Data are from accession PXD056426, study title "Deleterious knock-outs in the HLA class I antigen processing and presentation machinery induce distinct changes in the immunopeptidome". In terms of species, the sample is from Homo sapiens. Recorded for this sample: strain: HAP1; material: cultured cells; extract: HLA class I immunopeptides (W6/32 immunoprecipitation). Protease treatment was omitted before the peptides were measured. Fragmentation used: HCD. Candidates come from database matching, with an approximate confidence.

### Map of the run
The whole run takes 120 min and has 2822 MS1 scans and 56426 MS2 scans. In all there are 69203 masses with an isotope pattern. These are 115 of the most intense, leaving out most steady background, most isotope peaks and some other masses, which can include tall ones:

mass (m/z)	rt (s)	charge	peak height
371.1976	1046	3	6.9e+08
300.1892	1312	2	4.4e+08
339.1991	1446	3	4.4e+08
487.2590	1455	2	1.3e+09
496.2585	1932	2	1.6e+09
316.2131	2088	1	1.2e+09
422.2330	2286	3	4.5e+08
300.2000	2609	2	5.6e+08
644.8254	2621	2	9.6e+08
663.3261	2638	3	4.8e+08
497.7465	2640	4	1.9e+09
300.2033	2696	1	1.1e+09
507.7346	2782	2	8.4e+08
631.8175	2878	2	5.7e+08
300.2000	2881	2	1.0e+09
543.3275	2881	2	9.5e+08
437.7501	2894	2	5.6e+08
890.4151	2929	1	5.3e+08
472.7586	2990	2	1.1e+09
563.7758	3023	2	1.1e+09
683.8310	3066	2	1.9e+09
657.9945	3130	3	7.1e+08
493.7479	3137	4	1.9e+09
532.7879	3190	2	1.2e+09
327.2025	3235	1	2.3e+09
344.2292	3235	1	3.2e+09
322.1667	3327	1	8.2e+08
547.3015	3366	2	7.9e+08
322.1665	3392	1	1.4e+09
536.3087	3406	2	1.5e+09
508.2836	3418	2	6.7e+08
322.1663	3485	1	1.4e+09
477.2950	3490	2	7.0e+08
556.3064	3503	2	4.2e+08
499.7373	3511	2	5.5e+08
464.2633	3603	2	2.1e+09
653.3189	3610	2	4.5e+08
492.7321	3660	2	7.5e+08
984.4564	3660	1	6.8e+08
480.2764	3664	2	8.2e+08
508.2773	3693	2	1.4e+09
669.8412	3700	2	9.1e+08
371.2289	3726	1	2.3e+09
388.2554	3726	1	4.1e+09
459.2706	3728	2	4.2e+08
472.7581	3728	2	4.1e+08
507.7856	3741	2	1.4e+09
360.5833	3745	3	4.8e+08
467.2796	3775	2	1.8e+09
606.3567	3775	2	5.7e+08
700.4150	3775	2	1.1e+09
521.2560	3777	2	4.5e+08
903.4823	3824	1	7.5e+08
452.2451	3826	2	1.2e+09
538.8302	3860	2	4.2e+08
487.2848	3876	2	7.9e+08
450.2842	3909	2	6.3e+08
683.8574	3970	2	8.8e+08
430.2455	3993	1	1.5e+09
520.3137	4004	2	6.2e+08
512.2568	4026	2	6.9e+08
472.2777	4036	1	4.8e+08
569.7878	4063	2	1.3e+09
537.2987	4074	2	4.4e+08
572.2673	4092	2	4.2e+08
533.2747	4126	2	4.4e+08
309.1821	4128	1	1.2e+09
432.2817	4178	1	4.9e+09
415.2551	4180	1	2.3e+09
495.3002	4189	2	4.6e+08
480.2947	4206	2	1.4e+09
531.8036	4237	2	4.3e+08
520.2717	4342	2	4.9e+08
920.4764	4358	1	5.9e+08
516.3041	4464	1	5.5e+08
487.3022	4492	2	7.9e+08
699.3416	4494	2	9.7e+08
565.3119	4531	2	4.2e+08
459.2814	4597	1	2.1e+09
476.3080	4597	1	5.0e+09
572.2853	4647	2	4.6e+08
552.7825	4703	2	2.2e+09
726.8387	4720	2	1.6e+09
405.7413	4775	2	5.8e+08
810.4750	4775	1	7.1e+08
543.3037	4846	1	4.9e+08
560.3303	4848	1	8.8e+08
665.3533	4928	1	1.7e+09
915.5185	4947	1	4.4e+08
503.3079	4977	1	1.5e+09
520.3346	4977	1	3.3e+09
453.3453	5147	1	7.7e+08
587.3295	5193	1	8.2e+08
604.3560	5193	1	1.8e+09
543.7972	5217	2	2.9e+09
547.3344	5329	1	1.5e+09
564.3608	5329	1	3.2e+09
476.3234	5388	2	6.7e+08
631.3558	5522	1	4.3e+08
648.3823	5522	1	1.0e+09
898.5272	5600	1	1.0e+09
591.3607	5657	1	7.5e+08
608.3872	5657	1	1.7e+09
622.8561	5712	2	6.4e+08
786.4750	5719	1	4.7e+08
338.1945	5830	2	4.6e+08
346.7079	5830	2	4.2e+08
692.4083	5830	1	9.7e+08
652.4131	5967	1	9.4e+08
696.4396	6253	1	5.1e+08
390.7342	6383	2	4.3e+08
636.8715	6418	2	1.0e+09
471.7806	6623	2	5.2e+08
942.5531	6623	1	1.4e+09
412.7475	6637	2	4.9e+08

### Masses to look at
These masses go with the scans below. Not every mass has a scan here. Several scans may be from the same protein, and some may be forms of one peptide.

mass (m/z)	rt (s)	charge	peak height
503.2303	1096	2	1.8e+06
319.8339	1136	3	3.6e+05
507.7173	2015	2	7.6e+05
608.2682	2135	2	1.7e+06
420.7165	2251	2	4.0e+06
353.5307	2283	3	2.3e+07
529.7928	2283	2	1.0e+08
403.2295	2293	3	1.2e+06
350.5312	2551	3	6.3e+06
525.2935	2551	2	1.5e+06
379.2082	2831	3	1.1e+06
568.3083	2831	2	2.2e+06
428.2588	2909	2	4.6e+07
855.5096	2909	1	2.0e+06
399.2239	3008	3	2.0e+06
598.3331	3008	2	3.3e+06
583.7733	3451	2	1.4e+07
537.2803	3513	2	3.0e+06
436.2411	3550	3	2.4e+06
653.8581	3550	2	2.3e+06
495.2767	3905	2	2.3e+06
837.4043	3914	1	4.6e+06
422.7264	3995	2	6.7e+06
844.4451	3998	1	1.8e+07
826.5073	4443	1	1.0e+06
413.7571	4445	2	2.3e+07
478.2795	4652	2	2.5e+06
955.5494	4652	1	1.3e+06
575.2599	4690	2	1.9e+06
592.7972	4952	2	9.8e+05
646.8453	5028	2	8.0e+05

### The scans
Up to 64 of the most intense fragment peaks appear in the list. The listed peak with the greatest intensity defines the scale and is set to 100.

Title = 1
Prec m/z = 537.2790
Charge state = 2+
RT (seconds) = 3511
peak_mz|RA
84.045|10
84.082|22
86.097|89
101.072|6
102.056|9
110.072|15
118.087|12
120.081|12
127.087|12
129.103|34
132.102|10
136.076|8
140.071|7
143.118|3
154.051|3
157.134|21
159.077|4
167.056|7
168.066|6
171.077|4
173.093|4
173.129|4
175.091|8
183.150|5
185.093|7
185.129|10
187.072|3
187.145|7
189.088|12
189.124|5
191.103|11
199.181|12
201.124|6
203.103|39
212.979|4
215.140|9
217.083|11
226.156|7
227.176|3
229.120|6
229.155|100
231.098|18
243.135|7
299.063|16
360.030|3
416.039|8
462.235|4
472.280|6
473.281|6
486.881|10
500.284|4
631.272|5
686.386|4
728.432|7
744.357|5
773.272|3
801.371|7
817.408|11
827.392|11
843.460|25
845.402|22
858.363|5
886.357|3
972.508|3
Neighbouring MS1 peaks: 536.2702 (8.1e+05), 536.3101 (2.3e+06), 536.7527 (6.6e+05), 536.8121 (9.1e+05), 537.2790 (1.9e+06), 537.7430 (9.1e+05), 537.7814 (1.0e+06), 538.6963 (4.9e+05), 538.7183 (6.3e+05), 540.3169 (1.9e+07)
Assignment: TEDERLTPL - 99%
What each peak is: 132.102 -> y1 | 229.155 -> y2 | 728.432 -> y6 | 843.460 -> y7 | 972.508 -> y8 | 231.098 -> b2 | 631.272 -> b5 | 744.357 -> b6 | 845.402 -> b7 | 827.392 -> b7-18 | 203.103 -> a2 | 817.408 -> a7 | 187.145 -> internal-LT-28 | 215.140 -> internal-LT | 500.284 -> internal-ERLT | 84.045 -> imm E-18 | 86.097 -> imm L/I | 102.056 -> imm E

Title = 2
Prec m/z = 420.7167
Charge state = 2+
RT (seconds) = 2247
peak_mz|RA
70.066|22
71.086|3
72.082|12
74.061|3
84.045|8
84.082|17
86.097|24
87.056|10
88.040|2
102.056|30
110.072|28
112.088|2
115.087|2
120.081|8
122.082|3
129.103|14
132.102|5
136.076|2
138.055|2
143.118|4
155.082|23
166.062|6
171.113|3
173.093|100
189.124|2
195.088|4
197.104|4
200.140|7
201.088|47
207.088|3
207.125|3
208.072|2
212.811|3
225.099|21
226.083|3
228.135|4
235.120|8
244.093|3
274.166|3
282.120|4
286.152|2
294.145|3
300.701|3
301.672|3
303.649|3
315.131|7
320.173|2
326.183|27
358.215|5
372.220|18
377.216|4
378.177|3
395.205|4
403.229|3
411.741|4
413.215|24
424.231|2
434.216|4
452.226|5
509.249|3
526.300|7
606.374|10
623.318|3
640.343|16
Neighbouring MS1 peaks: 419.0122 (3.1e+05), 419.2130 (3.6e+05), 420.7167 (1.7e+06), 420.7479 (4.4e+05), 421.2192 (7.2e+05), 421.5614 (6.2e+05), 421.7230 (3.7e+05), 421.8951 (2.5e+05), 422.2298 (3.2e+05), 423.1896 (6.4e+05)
Assignment: AENISHGL - 99%
What each peak is: 132.102 -> y1 | 189.124 -> y2 | 326.183 -> y3 | 413.215 -> y4 | 526.300 -> y5 | 640.343 -> y6 | 201.088 -> b2 | 315.131 -> b3 | 171.113 -> y2-18 | 395.205 -> y4-18 | 623.318 -> y6-17 | 173.093 -> a2 | 195.088 -> internal-HG | 197.104 -> internal-SH-28 | 200.140 -> internal-NI-28 | 207.088 -> internal-SH-18 | 225.099 -> internal-SH | 226.083 -> internal-EN-18 | 228.135 -> internal-NI | 244.093 -> internal-EN | 282.120 -> internal-SHG | 452.226 -> internal-NISH | 84.045 -> imm E-18 | 86.097 -> imm L/I | 87.056 -> imm N | 102.056 -> imm E | 110.072 -> imm H

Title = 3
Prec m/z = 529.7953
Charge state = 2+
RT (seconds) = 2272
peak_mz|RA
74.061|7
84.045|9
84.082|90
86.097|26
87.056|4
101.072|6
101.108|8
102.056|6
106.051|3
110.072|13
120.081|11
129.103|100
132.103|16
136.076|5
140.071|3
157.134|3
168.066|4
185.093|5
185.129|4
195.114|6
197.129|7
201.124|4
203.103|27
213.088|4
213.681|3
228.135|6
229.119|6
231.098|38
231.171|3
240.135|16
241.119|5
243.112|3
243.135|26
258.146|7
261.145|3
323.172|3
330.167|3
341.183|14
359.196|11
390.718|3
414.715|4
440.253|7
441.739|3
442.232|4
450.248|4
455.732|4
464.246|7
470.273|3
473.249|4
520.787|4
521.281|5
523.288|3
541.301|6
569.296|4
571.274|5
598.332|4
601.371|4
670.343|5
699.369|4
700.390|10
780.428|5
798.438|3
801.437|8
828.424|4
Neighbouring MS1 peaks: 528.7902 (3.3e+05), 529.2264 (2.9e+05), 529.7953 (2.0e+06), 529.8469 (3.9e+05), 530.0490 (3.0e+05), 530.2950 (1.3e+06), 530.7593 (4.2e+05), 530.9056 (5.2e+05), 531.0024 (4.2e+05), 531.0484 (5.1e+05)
Assignment: KETPDKVEL - 99%
What each peak is: 132.103 -> y1 | 261.145 -> y2 | 700.390 -> y6 | 801.437 -> y7 | 258.146 -> b2 | 359.196 -> b3 | 571.274 -> b5 | 699.369 -> b6 | 798.438 -> b7 | 464.246 -> b8^2 | 243.135 -> y2-18 | 240.135 -> b2-18 | 241.119 -> b2-17 | 341.183 -> b3-18 | 780.428 -> b7-18 | 390.718 -> b7-18^2 | 455.732 -> b8-17^2 | 101.108 -> a1 | 520.787 -> p-18^2 | 521.281 -> p-17^2 | 440.253 -> internal-PDKV | 442.232 -> internal-TPDK | 569.296 -> internal-PDKVE | 74.061 -> imm T | 84.045 -> imm E-18 | 84.082 -> imm K-17 | 86.097 -> imm L/I | 102.056 -> imm E

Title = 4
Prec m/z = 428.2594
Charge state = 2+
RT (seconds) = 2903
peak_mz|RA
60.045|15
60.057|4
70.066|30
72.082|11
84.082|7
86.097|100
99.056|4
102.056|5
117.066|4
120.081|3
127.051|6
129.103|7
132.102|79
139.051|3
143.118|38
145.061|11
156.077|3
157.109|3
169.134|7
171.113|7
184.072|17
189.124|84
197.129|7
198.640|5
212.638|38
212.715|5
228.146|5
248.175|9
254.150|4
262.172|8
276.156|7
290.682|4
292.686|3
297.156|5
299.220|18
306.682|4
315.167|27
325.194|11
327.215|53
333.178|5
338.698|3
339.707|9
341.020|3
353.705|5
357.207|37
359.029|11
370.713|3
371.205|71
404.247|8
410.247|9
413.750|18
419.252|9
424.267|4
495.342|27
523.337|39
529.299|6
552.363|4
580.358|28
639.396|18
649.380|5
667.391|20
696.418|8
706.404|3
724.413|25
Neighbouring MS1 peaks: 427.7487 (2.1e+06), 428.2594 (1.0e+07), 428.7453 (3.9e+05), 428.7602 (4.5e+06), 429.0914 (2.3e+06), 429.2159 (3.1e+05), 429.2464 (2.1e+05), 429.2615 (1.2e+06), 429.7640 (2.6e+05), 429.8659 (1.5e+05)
Assignment: RAVPVGSGL - 99%
What each peak is: 132.102 -> y1 | 189.124 -> y2 | 276.156 -> y3 | 333.178 -> y4 | 529.299 -> y6 | 228.146 -> b2 | 327.215 -> b3 | 424.267 -> b4 | 212.638 -> b4^2 | 523.337 -> b5 | 262.172 -> b5^2 | 580.358 -> b6 | 290.682 -> b6^2 | 667.391 -> b7 | 724.413 -> b8 | 171.113 -> y2-18 | 315.167 -> y4-18 | 649.380 -> b7-18 | 325.194 -> b7-18^2 | 706.404 -> b8-18 | 353.705 -> b8-18^2 | 299.220 -> a3 | 495.342 -> a5 | 552.363 -> a6 | 639.396 -> a7 | 696.418 -> a8 | 419.252 -> p-18^2 | 117.066 -> internal-GS-28 | 127.051 -> internal-GS-18 | 145.061 -> internal-GS | 169.134 -> internal-VP-28 | 197.129 -> internal-VP | 254.150 -> internal-PVG | 60.045 -> imm S | 70.066 -> imm P | 72.082 -> imm V | 86.097 -> imm L/I

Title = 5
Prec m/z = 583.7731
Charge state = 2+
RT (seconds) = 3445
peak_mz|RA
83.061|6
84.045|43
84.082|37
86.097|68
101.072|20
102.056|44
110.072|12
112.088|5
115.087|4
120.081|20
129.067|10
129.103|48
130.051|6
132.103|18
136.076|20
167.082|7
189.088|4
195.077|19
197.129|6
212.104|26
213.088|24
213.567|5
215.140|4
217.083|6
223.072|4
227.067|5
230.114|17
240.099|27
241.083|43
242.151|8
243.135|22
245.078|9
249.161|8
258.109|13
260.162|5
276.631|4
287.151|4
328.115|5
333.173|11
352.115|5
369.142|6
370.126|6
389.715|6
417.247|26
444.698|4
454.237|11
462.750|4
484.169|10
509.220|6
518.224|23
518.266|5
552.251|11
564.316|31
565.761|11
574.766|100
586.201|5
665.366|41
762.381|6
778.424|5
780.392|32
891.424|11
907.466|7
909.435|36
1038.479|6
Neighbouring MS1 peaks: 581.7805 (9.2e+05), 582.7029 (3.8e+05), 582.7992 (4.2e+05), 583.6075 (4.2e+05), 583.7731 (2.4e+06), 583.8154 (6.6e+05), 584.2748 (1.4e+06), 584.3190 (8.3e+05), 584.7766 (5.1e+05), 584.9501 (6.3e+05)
Assignment: QEEDTFREL - 99%
What each peak is: 132.103 -> y1 | 417.247 -> y3 | 564.316 -> y4 | 665.366 -> y5 | 780.392 -> y6 | 909.435 -> y7 | 1038.479 -> y8 | 258.109 -> b2 | 518.224 -> b8^2 | 243.135 -> y2-18 | 762.381 -> y6-18 | 891.424 -> y7-18 | 240.099 -> b2-18 | 241.083 -> b2-17 | 369.142 -> b3-18 | 370.126 -> b3-17 | 484.169 -> b4-18 | 586.201 -> b5-17 | 444.698 -> b7-18^2 | 509.220 -> b8-18^2 | 101.072 -> a1 | 230.114 -> a2 | 574.766 -> p-18^2 | 189.088 -> internal-DT-28 | 217.083 -> internal-DT | 227.067 -> internal-ED-18 | 245.078 -> internal-ED | 84.045 -> imm E-18 | 86.097 -> imm L/I | 102.056 -> imm E | 112.088 -> imm R-17 | 120.081 -> imm F

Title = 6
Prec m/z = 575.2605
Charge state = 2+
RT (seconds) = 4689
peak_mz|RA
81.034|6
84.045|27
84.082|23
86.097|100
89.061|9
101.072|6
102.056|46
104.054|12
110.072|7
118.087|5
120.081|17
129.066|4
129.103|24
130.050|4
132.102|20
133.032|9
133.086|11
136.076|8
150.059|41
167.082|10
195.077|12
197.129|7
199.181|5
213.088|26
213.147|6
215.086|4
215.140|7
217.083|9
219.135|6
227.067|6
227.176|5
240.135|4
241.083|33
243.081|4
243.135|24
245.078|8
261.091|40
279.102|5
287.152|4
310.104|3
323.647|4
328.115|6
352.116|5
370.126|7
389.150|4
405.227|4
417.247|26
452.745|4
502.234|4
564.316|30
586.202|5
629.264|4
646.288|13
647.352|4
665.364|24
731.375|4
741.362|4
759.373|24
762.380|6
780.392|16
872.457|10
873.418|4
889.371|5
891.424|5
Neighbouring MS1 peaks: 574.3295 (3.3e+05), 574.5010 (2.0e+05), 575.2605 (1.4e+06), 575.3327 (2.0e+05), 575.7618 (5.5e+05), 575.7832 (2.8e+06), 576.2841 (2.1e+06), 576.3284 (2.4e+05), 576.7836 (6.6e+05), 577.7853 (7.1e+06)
Relative to scan 5, the neutral mass is about 17.03 Da lighter. Recurring here: scan 5's y1, y3, y4, y5 and y6. Shifted by that mass: that scan's b2 to 241.083.
Assignment: (pyro)-QEEDTFREL - 99%
What each peak is: 132.102 -> y1 | 417.247 -> y3 | 564.316 -> y4 | 665.364 -> y5 | 780.392 -> y6 | 241.083 -> b2 | 370.126 -> b3 | 586.202 -> b5 | 889.371 -> b7 | 243.135 -> y2-18 | 647.352 -> y5-18 | 762.380 -> y6-18 | 891.424 -> y7-18 | 352.116 -> b3-18 | 84.045 -> a1 | 213.088 -> a2 | 217.083 -> internal-DT | 227.067 -> internal-ED-18 | 245.078 -> internal-ED | 405.227 -> internal-TFR | 86.097 -> imm L/I | 101.072 -> imm Q | 102.056 -> imm E | 120.081 -> imm F

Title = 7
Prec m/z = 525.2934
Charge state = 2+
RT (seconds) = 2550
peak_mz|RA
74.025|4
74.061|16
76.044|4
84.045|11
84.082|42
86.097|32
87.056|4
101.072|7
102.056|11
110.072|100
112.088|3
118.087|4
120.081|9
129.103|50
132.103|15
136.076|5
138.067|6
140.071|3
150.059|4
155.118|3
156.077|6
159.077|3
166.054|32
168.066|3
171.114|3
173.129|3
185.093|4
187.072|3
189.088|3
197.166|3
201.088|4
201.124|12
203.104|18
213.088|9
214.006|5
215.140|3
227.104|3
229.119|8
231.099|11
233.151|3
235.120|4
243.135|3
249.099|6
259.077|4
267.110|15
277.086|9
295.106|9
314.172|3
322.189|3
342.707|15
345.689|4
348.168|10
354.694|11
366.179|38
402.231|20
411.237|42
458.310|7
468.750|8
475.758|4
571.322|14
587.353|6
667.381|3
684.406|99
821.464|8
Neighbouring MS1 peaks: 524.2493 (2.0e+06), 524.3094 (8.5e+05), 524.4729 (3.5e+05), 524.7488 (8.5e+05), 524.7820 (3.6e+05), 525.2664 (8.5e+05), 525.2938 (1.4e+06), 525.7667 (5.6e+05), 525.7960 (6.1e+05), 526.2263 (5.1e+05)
Assignment: VEHPEVARL - 99%
What each peak is: 132.103 -> y1 | 458.310 -> y4 | 587.353 -> y5 | 684.406 -> y6 | 342.707 -> y6^2 | 821.464 -> y7 | 411.237 -> y7^2 | 475.758 -> y8^2 | 229.119 -> b2 | 366.179 -> b3 | 667.381 -> y6-17 | 402.231 -> y7-18^2 | 348.168 -> b3-18 | 201.124 -> a2 | 171.114 -> internal-VA | 227.104 -> internal-PE | 235.120 -> internal-HP | 249.099 -> internal-EH-18 | 267.110 -> internal-EH | 84.045 -> imm E-18 | 86.097 -> imm L/I | 102.056 -> imm E | 110.072 -> imm H | 112.088 -> imm R-17

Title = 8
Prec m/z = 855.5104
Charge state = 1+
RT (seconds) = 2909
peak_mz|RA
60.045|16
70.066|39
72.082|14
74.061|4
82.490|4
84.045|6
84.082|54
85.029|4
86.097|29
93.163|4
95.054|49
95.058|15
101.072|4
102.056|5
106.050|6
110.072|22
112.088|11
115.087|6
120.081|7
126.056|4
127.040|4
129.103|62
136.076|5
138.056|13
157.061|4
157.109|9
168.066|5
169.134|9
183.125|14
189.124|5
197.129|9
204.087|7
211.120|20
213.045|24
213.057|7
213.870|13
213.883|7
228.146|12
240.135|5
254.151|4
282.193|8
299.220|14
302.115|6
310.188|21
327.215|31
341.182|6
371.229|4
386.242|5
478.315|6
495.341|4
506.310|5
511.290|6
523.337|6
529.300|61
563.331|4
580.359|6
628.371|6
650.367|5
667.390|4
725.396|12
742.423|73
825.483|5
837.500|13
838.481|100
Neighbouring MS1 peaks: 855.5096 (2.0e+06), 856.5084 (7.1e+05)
Same neutral mass as scan 4, at another charge and at about the same time. The peaks in common include scan 4's b2, b3, b5, b6, b7, y2 and y6.
Assignment: RAVPVGSGL - 99%
What each peak is: 189.124 -> y2 | 529.300 -> y6 | 628.371 -> y7 | 228.146 -> b2 | 327.215 -> b3 | 523.337 -> b5 | 580.359 -> b6 | 667.390 -> b7 | 511.290 -> y6-18 | 506.310 -> b5-17 | 563.331 -> b6-17 | 650.367 -> b7-17 | 299.220 -> a3 | 495.341 -> a5 | 837.500 -> p-18 | 838.481 -> p-17 | 254.151 -> internal-PVG | 341.182 -> internal-PVGS | 60.045 -> imm S | 70.066 -> imm P | 72.082 -> imm V | 86.097 -> imm L/I | 112.088 -> imm R-17

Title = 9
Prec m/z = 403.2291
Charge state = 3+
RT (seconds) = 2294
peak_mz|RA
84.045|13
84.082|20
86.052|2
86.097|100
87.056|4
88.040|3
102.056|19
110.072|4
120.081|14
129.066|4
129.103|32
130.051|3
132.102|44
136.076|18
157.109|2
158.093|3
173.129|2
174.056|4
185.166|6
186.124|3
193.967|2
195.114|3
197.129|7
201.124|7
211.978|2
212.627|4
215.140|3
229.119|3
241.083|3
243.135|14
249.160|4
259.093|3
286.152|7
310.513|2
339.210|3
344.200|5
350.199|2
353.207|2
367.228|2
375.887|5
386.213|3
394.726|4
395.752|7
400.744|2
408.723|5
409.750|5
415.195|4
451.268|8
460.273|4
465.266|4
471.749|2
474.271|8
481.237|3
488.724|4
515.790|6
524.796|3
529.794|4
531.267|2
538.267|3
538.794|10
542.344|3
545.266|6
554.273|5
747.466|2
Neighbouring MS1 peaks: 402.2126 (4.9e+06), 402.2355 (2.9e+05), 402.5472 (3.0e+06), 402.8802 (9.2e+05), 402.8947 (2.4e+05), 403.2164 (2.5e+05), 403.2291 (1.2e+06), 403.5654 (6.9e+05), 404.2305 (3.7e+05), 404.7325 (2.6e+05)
Assignment: REKKYLEEL - 99%
What each peak is: 132.102 -> y1 | 286.152 -> b2 | 542.344 -> b4 | 353.207 -> b5^2 | 409.750 -> b6^2 | 474.271 -> b7^2 | 538.794 -> b8^2 | 243.135 -> y2-18 | 344.200 -> b5-18^2 | 400.744 -> b6-18^2 | 465.266 -> b7-18^2 | 241.083 -> internal-EE-18 | 259.093 -> internal-EE | 84.045 -> imm E-18 | 84.082 -> imm K-17 | 86.097 -> imm L/I | 102.056 -> imm E | 136.076 -> imm Y

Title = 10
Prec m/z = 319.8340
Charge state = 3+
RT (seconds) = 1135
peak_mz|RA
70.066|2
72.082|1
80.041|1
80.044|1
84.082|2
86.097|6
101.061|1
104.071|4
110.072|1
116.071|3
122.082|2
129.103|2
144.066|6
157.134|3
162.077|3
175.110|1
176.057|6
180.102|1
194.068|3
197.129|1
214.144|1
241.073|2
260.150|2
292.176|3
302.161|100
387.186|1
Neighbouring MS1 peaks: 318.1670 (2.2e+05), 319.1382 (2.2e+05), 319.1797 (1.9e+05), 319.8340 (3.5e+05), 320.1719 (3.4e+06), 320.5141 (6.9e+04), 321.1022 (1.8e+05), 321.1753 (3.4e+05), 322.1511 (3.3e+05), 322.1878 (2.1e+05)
Assignment: ALM(ox)KDAHGV - 90%
What each peak is: 175.110 -> y2 | 387.186 -> y7^2 | 157.134 -> a2 | 72.082 -> imm V | 84.082 -> imm K-17 | 86.097 -> imm L/I | 110.072 -> imm H

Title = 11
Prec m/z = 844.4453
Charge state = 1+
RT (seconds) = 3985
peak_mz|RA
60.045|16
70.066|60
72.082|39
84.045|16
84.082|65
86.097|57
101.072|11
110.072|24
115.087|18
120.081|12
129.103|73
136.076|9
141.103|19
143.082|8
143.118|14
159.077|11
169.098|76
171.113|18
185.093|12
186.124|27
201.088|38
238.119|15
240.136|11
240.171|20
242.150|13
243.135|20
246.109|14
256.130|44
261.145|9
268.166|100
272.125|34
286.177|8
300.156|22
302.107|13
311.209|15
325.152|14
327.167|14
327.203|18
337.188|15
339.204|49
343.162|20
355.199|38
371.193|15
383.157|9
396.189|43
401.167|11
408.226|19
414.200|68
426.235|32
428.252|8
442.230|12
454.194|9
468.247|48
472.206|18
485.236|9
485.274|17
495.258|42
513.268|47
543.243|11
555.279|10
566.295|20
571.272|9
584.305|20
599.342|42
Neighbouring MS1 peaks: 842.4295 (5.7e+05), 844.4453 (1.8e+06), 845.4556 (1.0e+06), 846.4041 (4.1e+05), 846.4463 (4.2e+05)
Assignment: SASPAVAEL - 99%
What each peak is: 261.145 -> y2 | 599.342 -> y6 | 159.077 -> b2 | 246.109 -> b3 | 343.162 -> b4 | 414.200 -> b5 | 513.268 -> b6 | 584.305 -> b7 | 243.135 -> y2-18 | 325.152 -> b4-18 | 396.189 -> b5-18 | 495.258 -> b6-18 | 566.295 -> b7-18 | 60.045 -> a1 | 485.274 -> a6 | 238.119 -> internal-ASP-18 | 242.150 -> internal-AVA | 256.130 -> internal-ASP | 268.166 -> internal-PAV | 300.156 -> internal-VAE | 327.167 -> internal-ASPA | 339.204 -> internal-PAVA | 355.199 -> internal-SPAV | 371.193 -> internal-AVAE | 468.247 -> internal-PAVAE | 70.066 -> imm P | 72.082 -> imm V | 84.045 -> imm E-18 | 86.097 -> imm L/I

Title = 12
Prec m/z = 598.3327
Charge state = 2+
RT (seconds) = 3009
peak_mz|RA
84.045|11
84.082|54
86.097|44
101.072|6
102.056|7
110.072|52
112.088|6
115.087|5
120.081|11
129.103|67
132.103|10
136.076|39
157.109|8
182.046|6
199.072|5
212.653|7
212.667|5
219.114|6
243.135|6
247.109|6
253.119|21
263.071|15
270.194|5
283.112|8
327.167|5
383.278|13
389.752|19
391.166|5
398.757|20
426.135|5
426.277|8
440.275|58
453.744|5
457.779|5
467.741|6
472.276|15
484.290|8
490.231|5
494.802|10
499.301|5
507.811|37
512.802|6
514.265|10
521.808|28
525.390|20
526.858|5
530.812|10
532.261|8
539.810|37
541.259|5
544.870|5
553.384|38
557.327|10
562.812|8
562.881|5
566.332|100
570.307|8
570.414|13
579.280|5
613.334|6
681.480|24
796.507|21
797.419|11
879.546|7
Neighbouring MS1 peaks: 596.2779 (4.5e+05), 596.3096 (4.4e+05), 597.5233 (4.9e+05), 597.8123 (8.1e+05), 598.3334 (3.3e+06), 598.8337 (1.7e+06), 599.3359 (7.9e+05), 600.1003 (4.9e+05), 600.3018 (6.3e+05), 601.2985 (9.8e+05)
Assignment: RLIGIKDM(ox)YA - 99%
What each peak is: 253.119 -> y2 | 270.194 -> b2 | 383.278 -> b3 | 553.384 -> b5 | 681.480 -> b6 | 796.507 -> b7 | 398.757 -> b7^2 | 472.276 -> b8^2 | 579.280 -> y5-64 | 389.752 -> b7-18^2 | 879.546 -> b8-64 | 525.390 -> a5 | 566.332 -> p-64^2 | 391.166 -> internal-KDM(ox) | 426.135 -> internal-DM(ox)Y | 84.082 -> imm K-17 | 86.097 -> imm L/I | 112.088 -> imm R-17 | 136.076 -> imm Y

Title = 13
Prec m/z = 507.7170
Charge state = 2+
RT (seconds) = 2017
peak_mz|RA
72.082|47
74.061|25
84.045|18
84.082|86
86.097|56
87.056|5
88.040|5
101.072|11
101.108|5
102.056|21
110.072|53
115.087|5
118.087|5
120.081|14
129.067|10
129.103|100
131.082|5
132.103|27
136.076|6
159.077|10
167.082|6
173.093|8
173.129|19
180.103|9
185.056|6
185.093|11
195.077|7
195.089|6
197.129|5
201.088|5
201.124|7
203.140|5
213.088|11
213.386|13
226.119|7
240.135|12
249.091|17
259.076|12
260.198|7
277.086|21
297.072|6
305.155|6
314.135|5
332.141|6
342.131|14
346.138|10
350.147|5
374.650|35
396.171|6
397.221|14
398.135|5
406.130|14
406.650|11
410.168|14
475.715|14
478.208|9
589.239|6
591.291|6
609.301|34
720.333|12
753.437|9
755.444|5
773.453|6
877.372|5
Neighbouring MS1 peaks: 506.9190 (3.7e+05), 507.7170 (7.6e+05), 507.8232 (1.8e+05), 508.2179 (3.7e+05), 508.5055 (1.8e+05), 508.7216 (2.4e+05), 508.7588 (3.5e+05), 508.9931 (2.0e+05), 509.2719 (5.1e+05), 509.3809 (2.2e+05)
Assignment: M(ox)EEPDHGAL - 99%
What each peak is: 132.103 -> y1 | 203.140 -> y2 | 397.221 -> y4 | 609.301 -> y6 | 305.155 -> y6^2 | 277.086 -> b2 | 406.130 -> b3 | 406.650 -> b7^2 | 591.291 -> y6-18 | 720.333 -> y7-18 | 213.088 -> b2-64 | 259.076 -> b2-18 | 342.131 -> b3-64 | 249.091 -> a2 | 475.715 -> p-64^2 | 350.147 -> internal-PDH | 478.208 -> internal-PDHGA | 84.045 -> imm E-18 | 86.097 -> imm L/I | 88.040 -> imm D | 102.056 -> imm E | 110.072 -> imm H

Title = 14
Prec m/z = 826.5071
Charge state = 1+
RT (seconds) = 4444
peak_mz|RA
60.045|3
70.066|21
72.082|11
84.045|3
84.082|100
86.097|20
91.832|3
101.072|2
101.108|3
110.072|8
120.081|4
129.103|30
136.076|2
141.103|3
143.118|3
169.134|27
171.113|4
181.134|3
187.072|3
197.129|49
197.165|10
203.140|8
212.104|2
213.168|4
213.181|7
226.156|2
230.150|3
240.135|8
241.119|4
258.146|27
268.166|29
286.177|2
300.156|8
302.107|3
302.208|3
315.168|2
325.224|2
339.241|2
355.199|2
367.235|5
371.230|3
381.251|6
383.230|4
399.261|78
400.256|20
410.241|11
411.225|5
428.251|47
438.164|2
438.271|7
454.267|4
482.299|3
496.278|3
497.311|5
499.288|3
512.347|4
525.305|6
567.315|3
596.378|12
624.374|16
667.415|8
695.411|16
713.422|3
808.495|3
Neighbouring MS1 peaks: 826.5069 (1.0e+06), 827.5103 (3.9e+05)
Assignment: KEGLPVAL - 99%
What each peak is: 203.140 -> y2 | 302.208 -> y3 | 399.261 -> y4 | 512.347 -> y5 | 258.146 -> b2 | 315.168 -> b3 | 428.251 -> b4 | 525.305 -> b5 | 624.374 -> b6 | 695.411 -> b7 | 381.251 -> y4-18 | 410.241 -> b4-18 | 411.225 -> b4-17 | 101.108 -> a1 | 230.150 -> a2 | 400.256 -> a4 | 497.311 -> a5 | 596.378 -> a6 | 667.415 -> a7 | 808.495 -> p-18 | 143.118 -> internal-GL-28 | 169.134 -> internal-PV-28 | 171.113 -> internal-GL | 187.072 -> internal-EG | 197.129 -> internal-PV | 268.166 -> internal-GLP | 300.156 -> internal-EGL | 367.235 -> internal-GLPV | 70.066 -> imm P | 72.082 -> imm V | 84.045 -> imm E-18 | 84.082 -> imm K-17 | 86.097 -> imm L/I

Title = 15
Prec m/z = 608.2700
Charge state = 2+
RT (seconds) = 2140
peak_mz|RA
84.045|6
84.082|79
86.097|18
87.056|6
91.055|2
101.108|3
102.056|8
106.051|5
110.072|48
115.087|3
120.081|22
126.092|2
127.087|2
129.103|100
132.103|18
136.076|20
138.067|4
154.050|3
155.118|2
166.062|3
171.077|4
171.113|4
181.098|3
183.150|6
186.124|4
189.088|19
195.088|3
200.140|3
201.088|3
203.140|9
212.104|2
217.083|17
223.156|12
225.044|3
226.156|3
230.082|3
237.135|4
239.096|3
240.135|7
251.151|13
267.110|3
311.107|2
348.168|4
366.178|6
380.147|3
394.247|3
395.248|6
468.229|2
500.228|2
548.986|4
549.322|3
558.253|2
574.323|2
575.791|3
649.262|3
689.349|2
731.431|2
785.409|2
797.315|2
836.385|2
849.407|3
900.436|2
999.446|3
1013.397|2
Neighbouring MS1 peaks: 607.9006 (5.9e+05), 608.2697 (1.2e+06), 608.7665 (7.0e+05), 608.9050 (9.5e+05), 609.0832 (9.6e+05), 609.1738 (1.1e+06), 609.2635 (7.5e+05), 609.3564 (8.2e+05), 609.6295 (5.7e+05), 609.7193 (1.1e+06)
Assignment: no reliable match

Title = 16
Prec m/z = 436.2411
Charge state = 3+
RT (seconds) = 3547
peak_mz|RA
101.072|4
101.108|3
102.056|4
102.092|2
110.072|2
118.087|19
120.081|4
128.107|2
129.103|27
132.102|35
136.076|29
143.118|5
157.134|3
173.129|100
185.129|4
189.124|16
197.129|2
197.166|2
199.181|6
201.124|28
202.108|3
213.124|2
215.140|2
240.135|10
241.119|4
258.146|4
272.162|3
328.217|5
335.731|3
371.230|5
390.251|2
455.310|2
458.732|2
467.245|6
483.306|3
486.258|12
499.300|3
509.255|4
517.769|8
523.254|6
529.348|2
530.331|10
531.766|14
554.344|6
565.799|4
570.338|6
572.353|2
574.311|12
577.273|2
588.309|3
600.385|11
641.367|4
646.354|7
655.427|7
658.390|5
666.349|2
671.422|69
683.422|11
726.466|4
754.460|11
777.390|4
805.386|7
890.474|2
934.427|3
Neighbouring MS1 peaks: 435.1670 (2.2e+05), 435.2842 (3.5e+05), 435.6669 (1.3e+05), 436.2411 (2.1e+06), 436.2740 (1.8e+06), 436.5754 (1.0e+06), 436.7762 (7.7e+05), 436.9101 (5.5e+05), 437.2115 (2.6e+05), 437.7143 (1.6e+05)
Assignment: KEIDYQRELL - 99%
What each peak is: 132.102 -> y1 | 530.331 -> y4 | 658.390 -> y5 | 258.146 -> b2 | 371.230 -> b3 | 486.258 -> b4 | 467.245 -> b7^2 | 531.766 -> b8^2 | 588.309 -> b9^2 | 641.367 -> y5-17 | 240.135 -> b2-18 | 241.119 -> b2-17 | 458.732 -> b7-17^2 | 523.254 -> b8-17^2 | 101.108 -> a1 | 577.273 -> internal-YQRE | 101.072 -> imm Q | 102.056 -> imm E | 136.076 -> imm Y
Probable second peptide in the scan: SLAARAIAV, charge 2, m/z 436.27; its peaks: 118.087 -> y1 | 189.124 -> y2 | 201.124 -> b2 | 272.162 -> b3 | 499.300 -> b5 | 529.348 -> y5 | 570.338 -> b6 | 600.385 -> y6 | 671.422 -> y7 | 683.422 -> b7 | 754.460 -> b8

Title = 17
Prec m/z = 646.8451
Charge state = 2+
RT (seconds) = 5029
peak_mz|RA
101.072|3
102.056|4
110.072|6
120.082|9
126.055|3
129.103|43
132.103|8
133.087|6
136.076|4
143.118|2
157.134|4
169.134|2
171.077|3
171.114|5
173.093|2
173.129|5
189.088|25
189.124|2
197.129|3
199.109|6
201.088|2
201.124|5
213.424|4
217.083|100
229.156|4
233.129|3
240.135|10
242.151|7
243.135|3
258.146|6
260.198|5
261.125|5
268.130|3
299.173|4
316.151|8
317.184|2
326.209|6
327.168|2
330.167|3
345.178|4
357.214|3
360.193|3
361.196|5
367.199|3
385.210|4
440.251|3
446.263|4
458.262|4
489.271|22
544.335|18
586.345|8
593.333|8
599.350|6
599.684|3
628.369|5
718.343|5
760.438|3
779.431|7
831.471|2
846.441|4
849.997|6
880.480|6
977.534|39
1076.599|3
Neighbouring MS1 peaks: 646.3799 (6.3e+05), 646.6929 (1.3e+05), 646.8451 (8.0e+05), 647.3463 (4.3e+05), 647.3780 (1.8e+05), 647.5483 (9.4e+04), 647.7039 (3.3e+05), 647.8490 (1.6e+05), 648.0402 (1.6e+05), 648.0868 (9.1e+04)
Assignment: SEVPTSVFGEKL - 99%
What each peak is: 132.103 -> y1 | 260.198 -> y2 | 446.263 -> y4 | 593.333 -> y5 | 779.431 -> y7 | 880.480 -> y8 | 977.534 -> y9 | 489.271 -> y9^2 | 1076.599 -> y10 | 217.083 -> b2 | 316.151 -> b3 | 189.088 -> a2 | 169.134 -> internal-VP-28 | 171.114 -> internal-PT-28 | 197.129 -> internal-VP | 199.109 -> internal-PT | 240.135 -> internal-EK-18 | 258.146 -> internal-EK | 385.210 -> internal-VPTS | 102.056 -> imm E | 120.082 -> imm F

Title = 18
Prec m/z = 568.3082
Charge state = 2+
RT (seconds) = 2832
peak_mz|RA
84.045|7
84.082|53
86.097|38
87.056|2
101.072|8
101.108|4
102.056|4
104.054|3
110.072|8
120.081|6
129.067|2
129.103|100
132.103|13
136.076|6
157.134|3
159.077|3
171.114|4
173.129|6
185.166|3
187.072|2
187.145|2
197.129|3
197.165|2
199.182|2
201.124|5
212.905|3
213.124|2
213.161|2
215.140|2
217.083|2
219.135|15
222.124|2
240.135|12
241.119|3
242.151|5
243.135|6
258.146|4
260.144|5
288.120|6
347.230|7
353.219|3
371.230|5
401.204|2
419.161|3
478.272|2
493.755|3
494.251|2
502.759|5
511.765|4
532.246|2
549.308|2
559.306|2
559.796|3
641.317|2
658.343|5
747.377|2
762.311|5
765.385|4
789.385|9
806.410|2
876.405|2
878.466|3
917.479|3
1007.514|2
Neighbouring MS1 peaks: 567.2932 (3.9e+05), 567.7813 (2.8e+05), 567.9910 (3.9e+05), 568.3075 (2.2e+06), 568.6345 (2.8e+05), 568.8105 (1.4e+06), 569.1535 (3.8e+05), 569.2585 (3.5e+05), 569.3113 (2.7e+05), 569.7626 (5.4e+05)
Assignment: KEISEAMKSL - 99%
What each peak is: 132.103 -> y1 | 219.135 -> y2 | 347.230 -> y3 | 478.272 -> y4 | 549.308 -> y5 | 765.385 -> y7 | 878.466 -> y8 | 1007.514 -> y9 | 258.146 -> b2 | 371.230 -> b3 | 658.343 -> b6 | 789.385 -> b7 | 917.479 -> b8 | 502.759 -> b9^2 | 201.124 -> y2-18 | 747.377 -> y7-18 | 240.135 -> b2-18 | 241.119 -> b2-17 | 353.219 -> b3-18 | 641.317 -> b6-17 | 493.755 -> b9-18^2 | 494.251 -> b9-17^2 | 101.108 -> a1 | 559.306 -> p-18^2 | 559.796 -> p-17^2 | 288.120 -> internal-SEA | 401.204 -> internal-ISEA | 419.161 -> internal-SEAM | 84.045 -> imm E-18 | 84.082 -> imm K-17 | 86.097 -> imm L/I | 102.056 -> imm E | 104.054 -> imm M

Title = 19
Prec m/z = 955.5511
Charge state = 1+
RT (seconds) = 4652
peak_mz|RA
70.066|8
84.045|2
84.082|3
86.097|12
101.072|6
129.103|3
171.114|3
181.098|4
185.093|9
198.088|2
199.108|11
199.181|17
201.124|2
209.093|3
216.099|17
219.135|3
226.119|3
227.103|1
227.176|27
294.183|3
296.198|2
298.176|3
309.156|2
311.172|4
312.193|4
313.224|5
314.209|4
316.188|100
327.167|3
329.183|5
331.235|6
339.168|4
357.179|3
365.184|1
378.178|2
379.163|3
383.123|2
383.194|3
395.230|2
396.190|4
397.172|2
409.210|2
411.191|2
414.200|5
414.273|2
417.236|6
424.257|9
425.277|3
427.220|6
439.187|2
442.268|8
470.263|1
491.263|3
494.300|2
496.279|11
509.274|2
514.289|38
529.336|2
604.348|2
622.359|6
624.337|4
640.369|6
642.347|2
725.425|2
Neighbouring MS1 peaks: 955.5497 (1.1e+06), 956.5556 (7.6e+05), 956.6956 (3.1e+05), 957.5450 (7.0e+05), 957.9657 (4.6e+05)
Assignment: ILSQPTPSL - 99%
What each peak is: 219.135 -> y2 | 316.188 -> y3 | 417.236 -> y4 | 514.289 -> y5 | 642.347 -> y6 | 227.176 -> b2 | 314.209 -> b3 | 442.268 -> b4 | 640.369 -> b6 | 201.124 -> y2-18 | 298.176 -> y3-18 | 496.279 -> y5-18 | 624.337 -> y6-18 | 424.257 -> b4-18 | 622.359 -> b6-18 | 199.181 -> a2 | 414.273 -> a4 | 171.114 -> internal-PT-28 | 181.098 -> internal-PT-18 | 185.093 -> internal-PS | 198.088 -> internal-SQ-18 | 199.108 -> internal-PT | 216.099 -> internal-SQ | 226.119 -> internal-QP | 309.156 -> internal-QPT-18 | 311.172 -> internal-LSQ-18 | 327.167 -> internal-QPT | 329.183 -> internal-LSQ | 383.194 -> internal-PTPS | 414.200 -> internal-SQPT | 70.066 -> imm P | 84.045 -> imm Q-17 | 86.097 -> imm L/I | 101.072 -> imm Q

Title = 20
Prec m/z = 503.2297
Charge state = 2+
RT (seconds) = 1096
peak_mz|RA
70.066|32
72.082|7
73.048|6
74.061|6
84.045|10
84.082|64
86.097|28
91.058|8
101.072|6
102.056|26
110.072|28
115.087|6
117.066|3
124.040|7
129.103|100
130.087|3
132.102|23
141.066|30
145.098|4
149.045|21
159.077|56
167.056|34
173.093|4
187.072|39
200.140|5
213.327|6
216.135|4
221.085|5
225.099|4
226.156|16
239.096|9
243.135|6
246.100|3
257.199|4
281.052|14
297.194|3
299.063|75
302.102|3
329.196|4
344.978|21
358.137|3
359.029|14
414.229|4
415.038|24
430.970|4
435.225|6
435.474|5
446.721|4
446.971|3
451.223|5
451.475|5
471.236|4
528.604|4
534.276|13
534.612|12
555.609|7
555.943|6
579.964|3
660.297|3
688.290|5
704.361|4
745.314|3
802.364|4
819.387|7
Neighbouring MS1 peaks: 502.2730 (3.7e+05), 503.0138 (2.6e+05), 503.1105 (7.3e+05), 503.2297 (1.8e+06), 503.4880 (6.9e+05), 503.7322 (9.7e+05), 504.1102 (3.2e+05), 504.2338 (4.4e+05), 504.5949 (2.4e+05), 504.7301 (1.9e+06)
Assignment: GEDSKNNEL - 95%
What each peak is: 132.102 -> y1 | 704.361 -> y6 | 819.387 -> y7 | 187.072 -> b2 | 302.102 -> b3 | 745.314 -> b7 | 243.135 -> y2-18 | 802.364 -> y7-17 | 159.077 -> a2 | 84.045 -> imm E-18 | 84.082 -> imm K-17 | 86.097 -> imm L/I | 102.056 -> imm E

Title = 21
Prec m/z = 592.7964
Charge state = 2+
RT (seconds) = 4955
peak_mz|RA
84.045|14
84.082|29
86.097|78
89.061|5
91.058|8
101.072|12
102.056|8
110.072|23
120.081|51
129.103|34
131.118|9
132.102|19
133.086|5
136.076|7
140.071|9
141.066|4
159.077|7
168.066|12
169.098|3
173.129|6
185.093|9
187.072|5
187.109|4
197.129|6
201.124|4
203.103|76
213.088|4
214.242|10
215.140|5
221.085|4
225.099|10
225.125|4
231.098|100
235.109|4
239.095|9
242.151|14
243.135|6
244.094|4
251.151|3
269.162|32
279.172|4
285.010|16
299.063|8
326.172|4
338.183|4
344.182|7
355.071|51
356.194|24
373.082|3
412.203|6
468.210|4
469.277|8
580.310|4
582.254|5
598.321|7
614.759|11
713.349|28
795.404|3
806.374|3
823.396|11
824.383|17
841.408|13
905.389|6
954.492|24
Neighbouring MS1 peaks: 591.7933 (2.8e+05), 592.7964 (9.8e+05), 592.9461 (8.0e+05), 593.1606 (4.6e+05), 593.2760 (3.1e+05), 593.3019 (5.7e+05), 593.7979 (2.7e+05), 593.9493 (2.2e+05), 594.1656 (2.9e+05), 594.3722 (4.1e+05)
Assignment: TELQDELSHL - 99%
What each peak is: 132.102 -> y1 | 269.162 -> y2 | 356.194 -> y3 | 469.277 -> y4 | 598.321 -> y5 | 713.349 -> y6 | 841.408 -> y7 | 954.492 -> y8 | 231.098 -> b2 | 344.182 -> b3 | 251.151 -> y2-18 | 338.183 -> y3-18 | 580.310 -> y5-18 | 823.396 -> y7-18 | 824.383 -> y7-17 | 412.203 -> y7-18^2 | 213.088 -> b2-18 | 326.172 -> b3-18 | 203.103 -> a2 | 173.129 -> internal-LS-28 | 201.124 -> internal-LS | 215.140 -> internal-EL-28 | 225.099 -> internal-SH | 225.125 -> internal-EL-18 | 242.151 -> internal-LQ | 243.135 -> internal-EL | 244.094 -> internal-QD | 84.045 -> imm E-18 | 86.097 -> imm L/I | 101.072 -> imm Q | 102.056 -> imm E | 110.072 -> imm H

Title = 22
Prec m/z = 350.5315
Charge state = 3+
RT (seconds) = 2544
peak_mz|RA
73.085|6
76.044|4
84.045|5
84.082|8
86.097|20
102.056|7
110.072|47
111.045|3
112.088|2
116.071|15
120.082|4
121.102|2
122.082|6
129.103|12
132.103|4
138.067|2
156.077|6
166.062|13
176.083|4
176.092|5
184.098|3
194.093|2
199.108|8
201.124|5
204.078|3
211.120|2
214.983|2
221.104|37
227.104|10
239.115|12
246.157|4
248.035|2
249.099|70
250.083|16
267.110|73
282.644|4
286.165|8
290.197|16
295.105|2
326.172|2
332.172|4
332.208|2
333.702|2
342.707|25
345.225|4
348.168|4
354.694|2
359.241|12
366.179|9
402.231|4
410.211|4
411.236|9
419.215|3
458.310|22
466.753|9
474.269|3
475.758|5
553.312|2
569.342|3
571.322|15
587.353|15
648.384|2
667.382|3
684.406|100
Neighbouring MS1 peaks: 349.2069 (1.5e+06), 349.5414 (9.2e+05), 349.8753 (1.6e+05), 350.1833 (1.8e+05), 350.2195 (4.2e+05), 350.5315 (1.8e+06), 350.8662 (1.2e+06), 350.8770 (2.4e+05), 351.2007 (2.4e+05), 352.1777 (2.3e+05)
Same neutral mass as scan 7, at another charge and at about the same time. The peaks in common include scan 7's b3, y1, y4, y5, y6, y6^2, y7^2 and y8^2.
Assignment: VEHPEVARL - 99%
What each peak is: 132.103 -> y1 | 359.241 -> y3 | 458.310 -> y4 | 587.353 -> y5 | 684.406 -> y6 | 342.707 -> y6^2 | 411.236 -> y7^2 | 475.758 -> y8^2 | 366.179 -> b3 | 569.342 -> y5-18 | 667.382 -> y6-17 | 333.702 -> y6-18^2 | 402.231 -> y7-18^2 | 466.753 -> y8-18^2 | 348.168 -> b3-18 | 201.124 -> a2 | 199.108 -> internal-PE-28 | 227.104 -> internal-PE | 239.115 -> internal-EH-28 | 249.099 -> internal-EH-18 | 267.110 -> internal-EH | 326.172 -> internal-PEV | 553.312 -> internal-PEVAR | 84.045 -> imm E-18 | 86.097 -> imm L/I | 102.056 -> imm E | 110.072 -> imm H | 112.088 -> imm R-17

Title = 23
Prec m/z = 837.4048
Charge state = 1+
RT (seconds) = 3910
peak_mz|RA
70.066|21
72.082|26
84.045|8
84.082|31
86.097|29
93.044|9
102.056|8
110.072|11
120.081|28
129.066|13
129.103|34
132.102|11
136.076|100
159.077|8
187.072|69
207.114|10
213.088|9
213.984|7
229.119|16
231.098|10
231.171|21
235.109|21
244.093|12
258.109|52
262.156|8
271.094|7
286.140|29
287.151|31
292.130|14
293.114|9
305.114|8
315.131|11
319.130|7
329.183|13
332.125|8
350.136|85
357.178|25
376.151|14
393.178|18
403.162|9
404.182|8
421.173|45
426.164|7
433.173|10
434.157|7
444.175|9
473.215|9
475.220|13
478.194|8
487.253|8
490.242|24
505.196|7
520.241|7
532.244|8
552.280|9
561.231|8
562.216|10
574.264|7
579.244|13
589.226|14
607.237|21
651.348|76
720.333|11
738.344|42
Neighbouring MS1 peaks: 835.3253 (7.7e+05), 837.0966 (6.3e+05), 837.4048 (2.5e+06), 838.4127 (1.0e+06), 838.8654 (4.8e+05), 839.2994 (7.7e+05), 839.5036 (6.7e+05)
Assignment: GEYAGEVL - 85% or DAYQEVL - 10%
The fragments do not clearly separate these candidates.
What each peak is (best match): 132.102 -> y1 | 231.171 -> y2 | 187.072 -> b2 | 350.136 -> b3 | 421.173 -> b4 | 478.194 -> b5 | 607.237 -> b6 | 403.162 -> b4-18 | 589.226 -> b6-18 | 159.077 -> a2 | 393.178 -> a4 | 579.244 -> a6 | 129.066 -> internal-AG | 207.114 -> internal-YA-28 | 229.119 -> internal-EV | 235.109 -> internal-YA | 258.109 -> internal-AGE | 286.140 -> internal-GEV | 292.130 -> internal-YAG | 293.114 -> internal-EY | 357.178 -> internal-AGEV | 72.082 -> imm V | 84.045 -> imm E-18 | 86.097 -> imm L/I | 102.056 -> imm E | 136.076 -> imm Y

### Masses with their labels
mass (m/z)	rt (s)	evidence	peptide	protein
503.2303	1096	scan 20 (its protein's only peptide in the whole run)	GEDSKNNEL	ZNF394 (rests on one peptide)
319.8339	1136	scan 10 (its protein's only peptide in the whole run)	ALM(ox)KDAHGV	IFT22 (rests on one peptide)
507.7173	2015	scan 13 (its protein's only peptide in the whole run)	M(ox)EEPDHGAL	RAB11FIP3 (rests on one peptide)
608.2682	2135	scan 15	unknown	-
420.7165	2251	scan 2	AENISHGL	AMPD2
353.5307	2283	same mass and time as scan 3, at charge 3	KETPDKVEL	PWP1
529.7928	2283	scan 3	KETPDKVEL	PWP1
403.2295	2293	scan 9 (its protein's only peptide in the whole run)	REKKYLEEL	CCDC92 (rests on one peptide)
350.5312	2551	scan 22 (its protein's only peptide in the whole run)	VEHPEVARL	DDX17 (rests on one peptide)
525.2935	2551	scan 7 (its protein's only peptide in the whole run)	VEHPEVARL	DDX17 (rests on one peptide)
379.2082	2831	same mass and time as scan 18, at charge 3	KEISEAMKSL	NSL1
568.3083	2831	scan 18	KEISEAMKSL	NSL1
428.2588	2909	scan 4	RAVPVGSGL	TRIT1
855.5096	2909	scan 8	RAVPVGSGL	TRIT1
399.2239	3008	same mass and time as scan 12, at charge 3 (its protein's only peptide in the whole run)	RLIGIKDM(ox)YA	MRPS5 (rests on one peptide)
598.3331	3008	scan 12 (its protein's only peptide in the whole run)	RLIGIKDM(ox)YA	MRPS5 (rests on one peptide)
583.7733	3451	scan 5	QEEDTFREL	ATAD2
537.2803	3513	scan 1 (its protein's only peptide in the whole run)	TEDERLTPL	CLTRN (rests on one peptide)
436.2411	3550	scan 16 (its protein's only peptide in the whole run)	KEIDYQRELL	UTP15 (rests on one peptide)
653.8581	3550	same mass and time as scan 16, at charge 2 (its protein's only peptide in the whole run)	KEIDYQRELL	UTP15 (rests on one peptide)
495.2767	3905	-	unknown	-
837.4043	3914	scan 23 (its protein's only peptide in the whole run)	GEYAGEVL	TSPAN13 (rests on one peptide)
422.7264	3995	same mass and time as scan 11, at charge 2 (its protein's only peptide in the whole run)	SASPAVAEL	NGLY1 (rests on one peptide)
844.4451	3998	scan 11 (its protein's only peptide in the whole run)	SASPAVAEL	NGLY1 (rests on one peptide)
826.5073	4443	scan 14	KEGLPVAL	RTRAF
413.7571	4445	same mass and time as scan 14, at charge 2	KEGLPVAL	RTRAF
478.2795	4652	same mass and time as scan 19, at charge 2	ILSQPTPSL	ATAD2
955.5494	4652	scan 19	ILSQPTPSL	ATAD2
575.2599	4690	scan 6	(pyro)-QEEDTFREL	ATAD2
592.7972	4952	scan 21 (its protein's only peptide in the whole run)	TELQDELSHL	MTFR1L (rests on one peptide)
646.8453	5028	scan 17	SEVPTSVFGEKL	NOP56

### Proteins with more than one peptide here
- Scans 5, 6 and 19: 2 peptides of ATPase family AAA domain-containing protein 2 (ATAD2, Q6PL18). These scans cover residues 981-989 and 1318-1326 of its 1390 residues.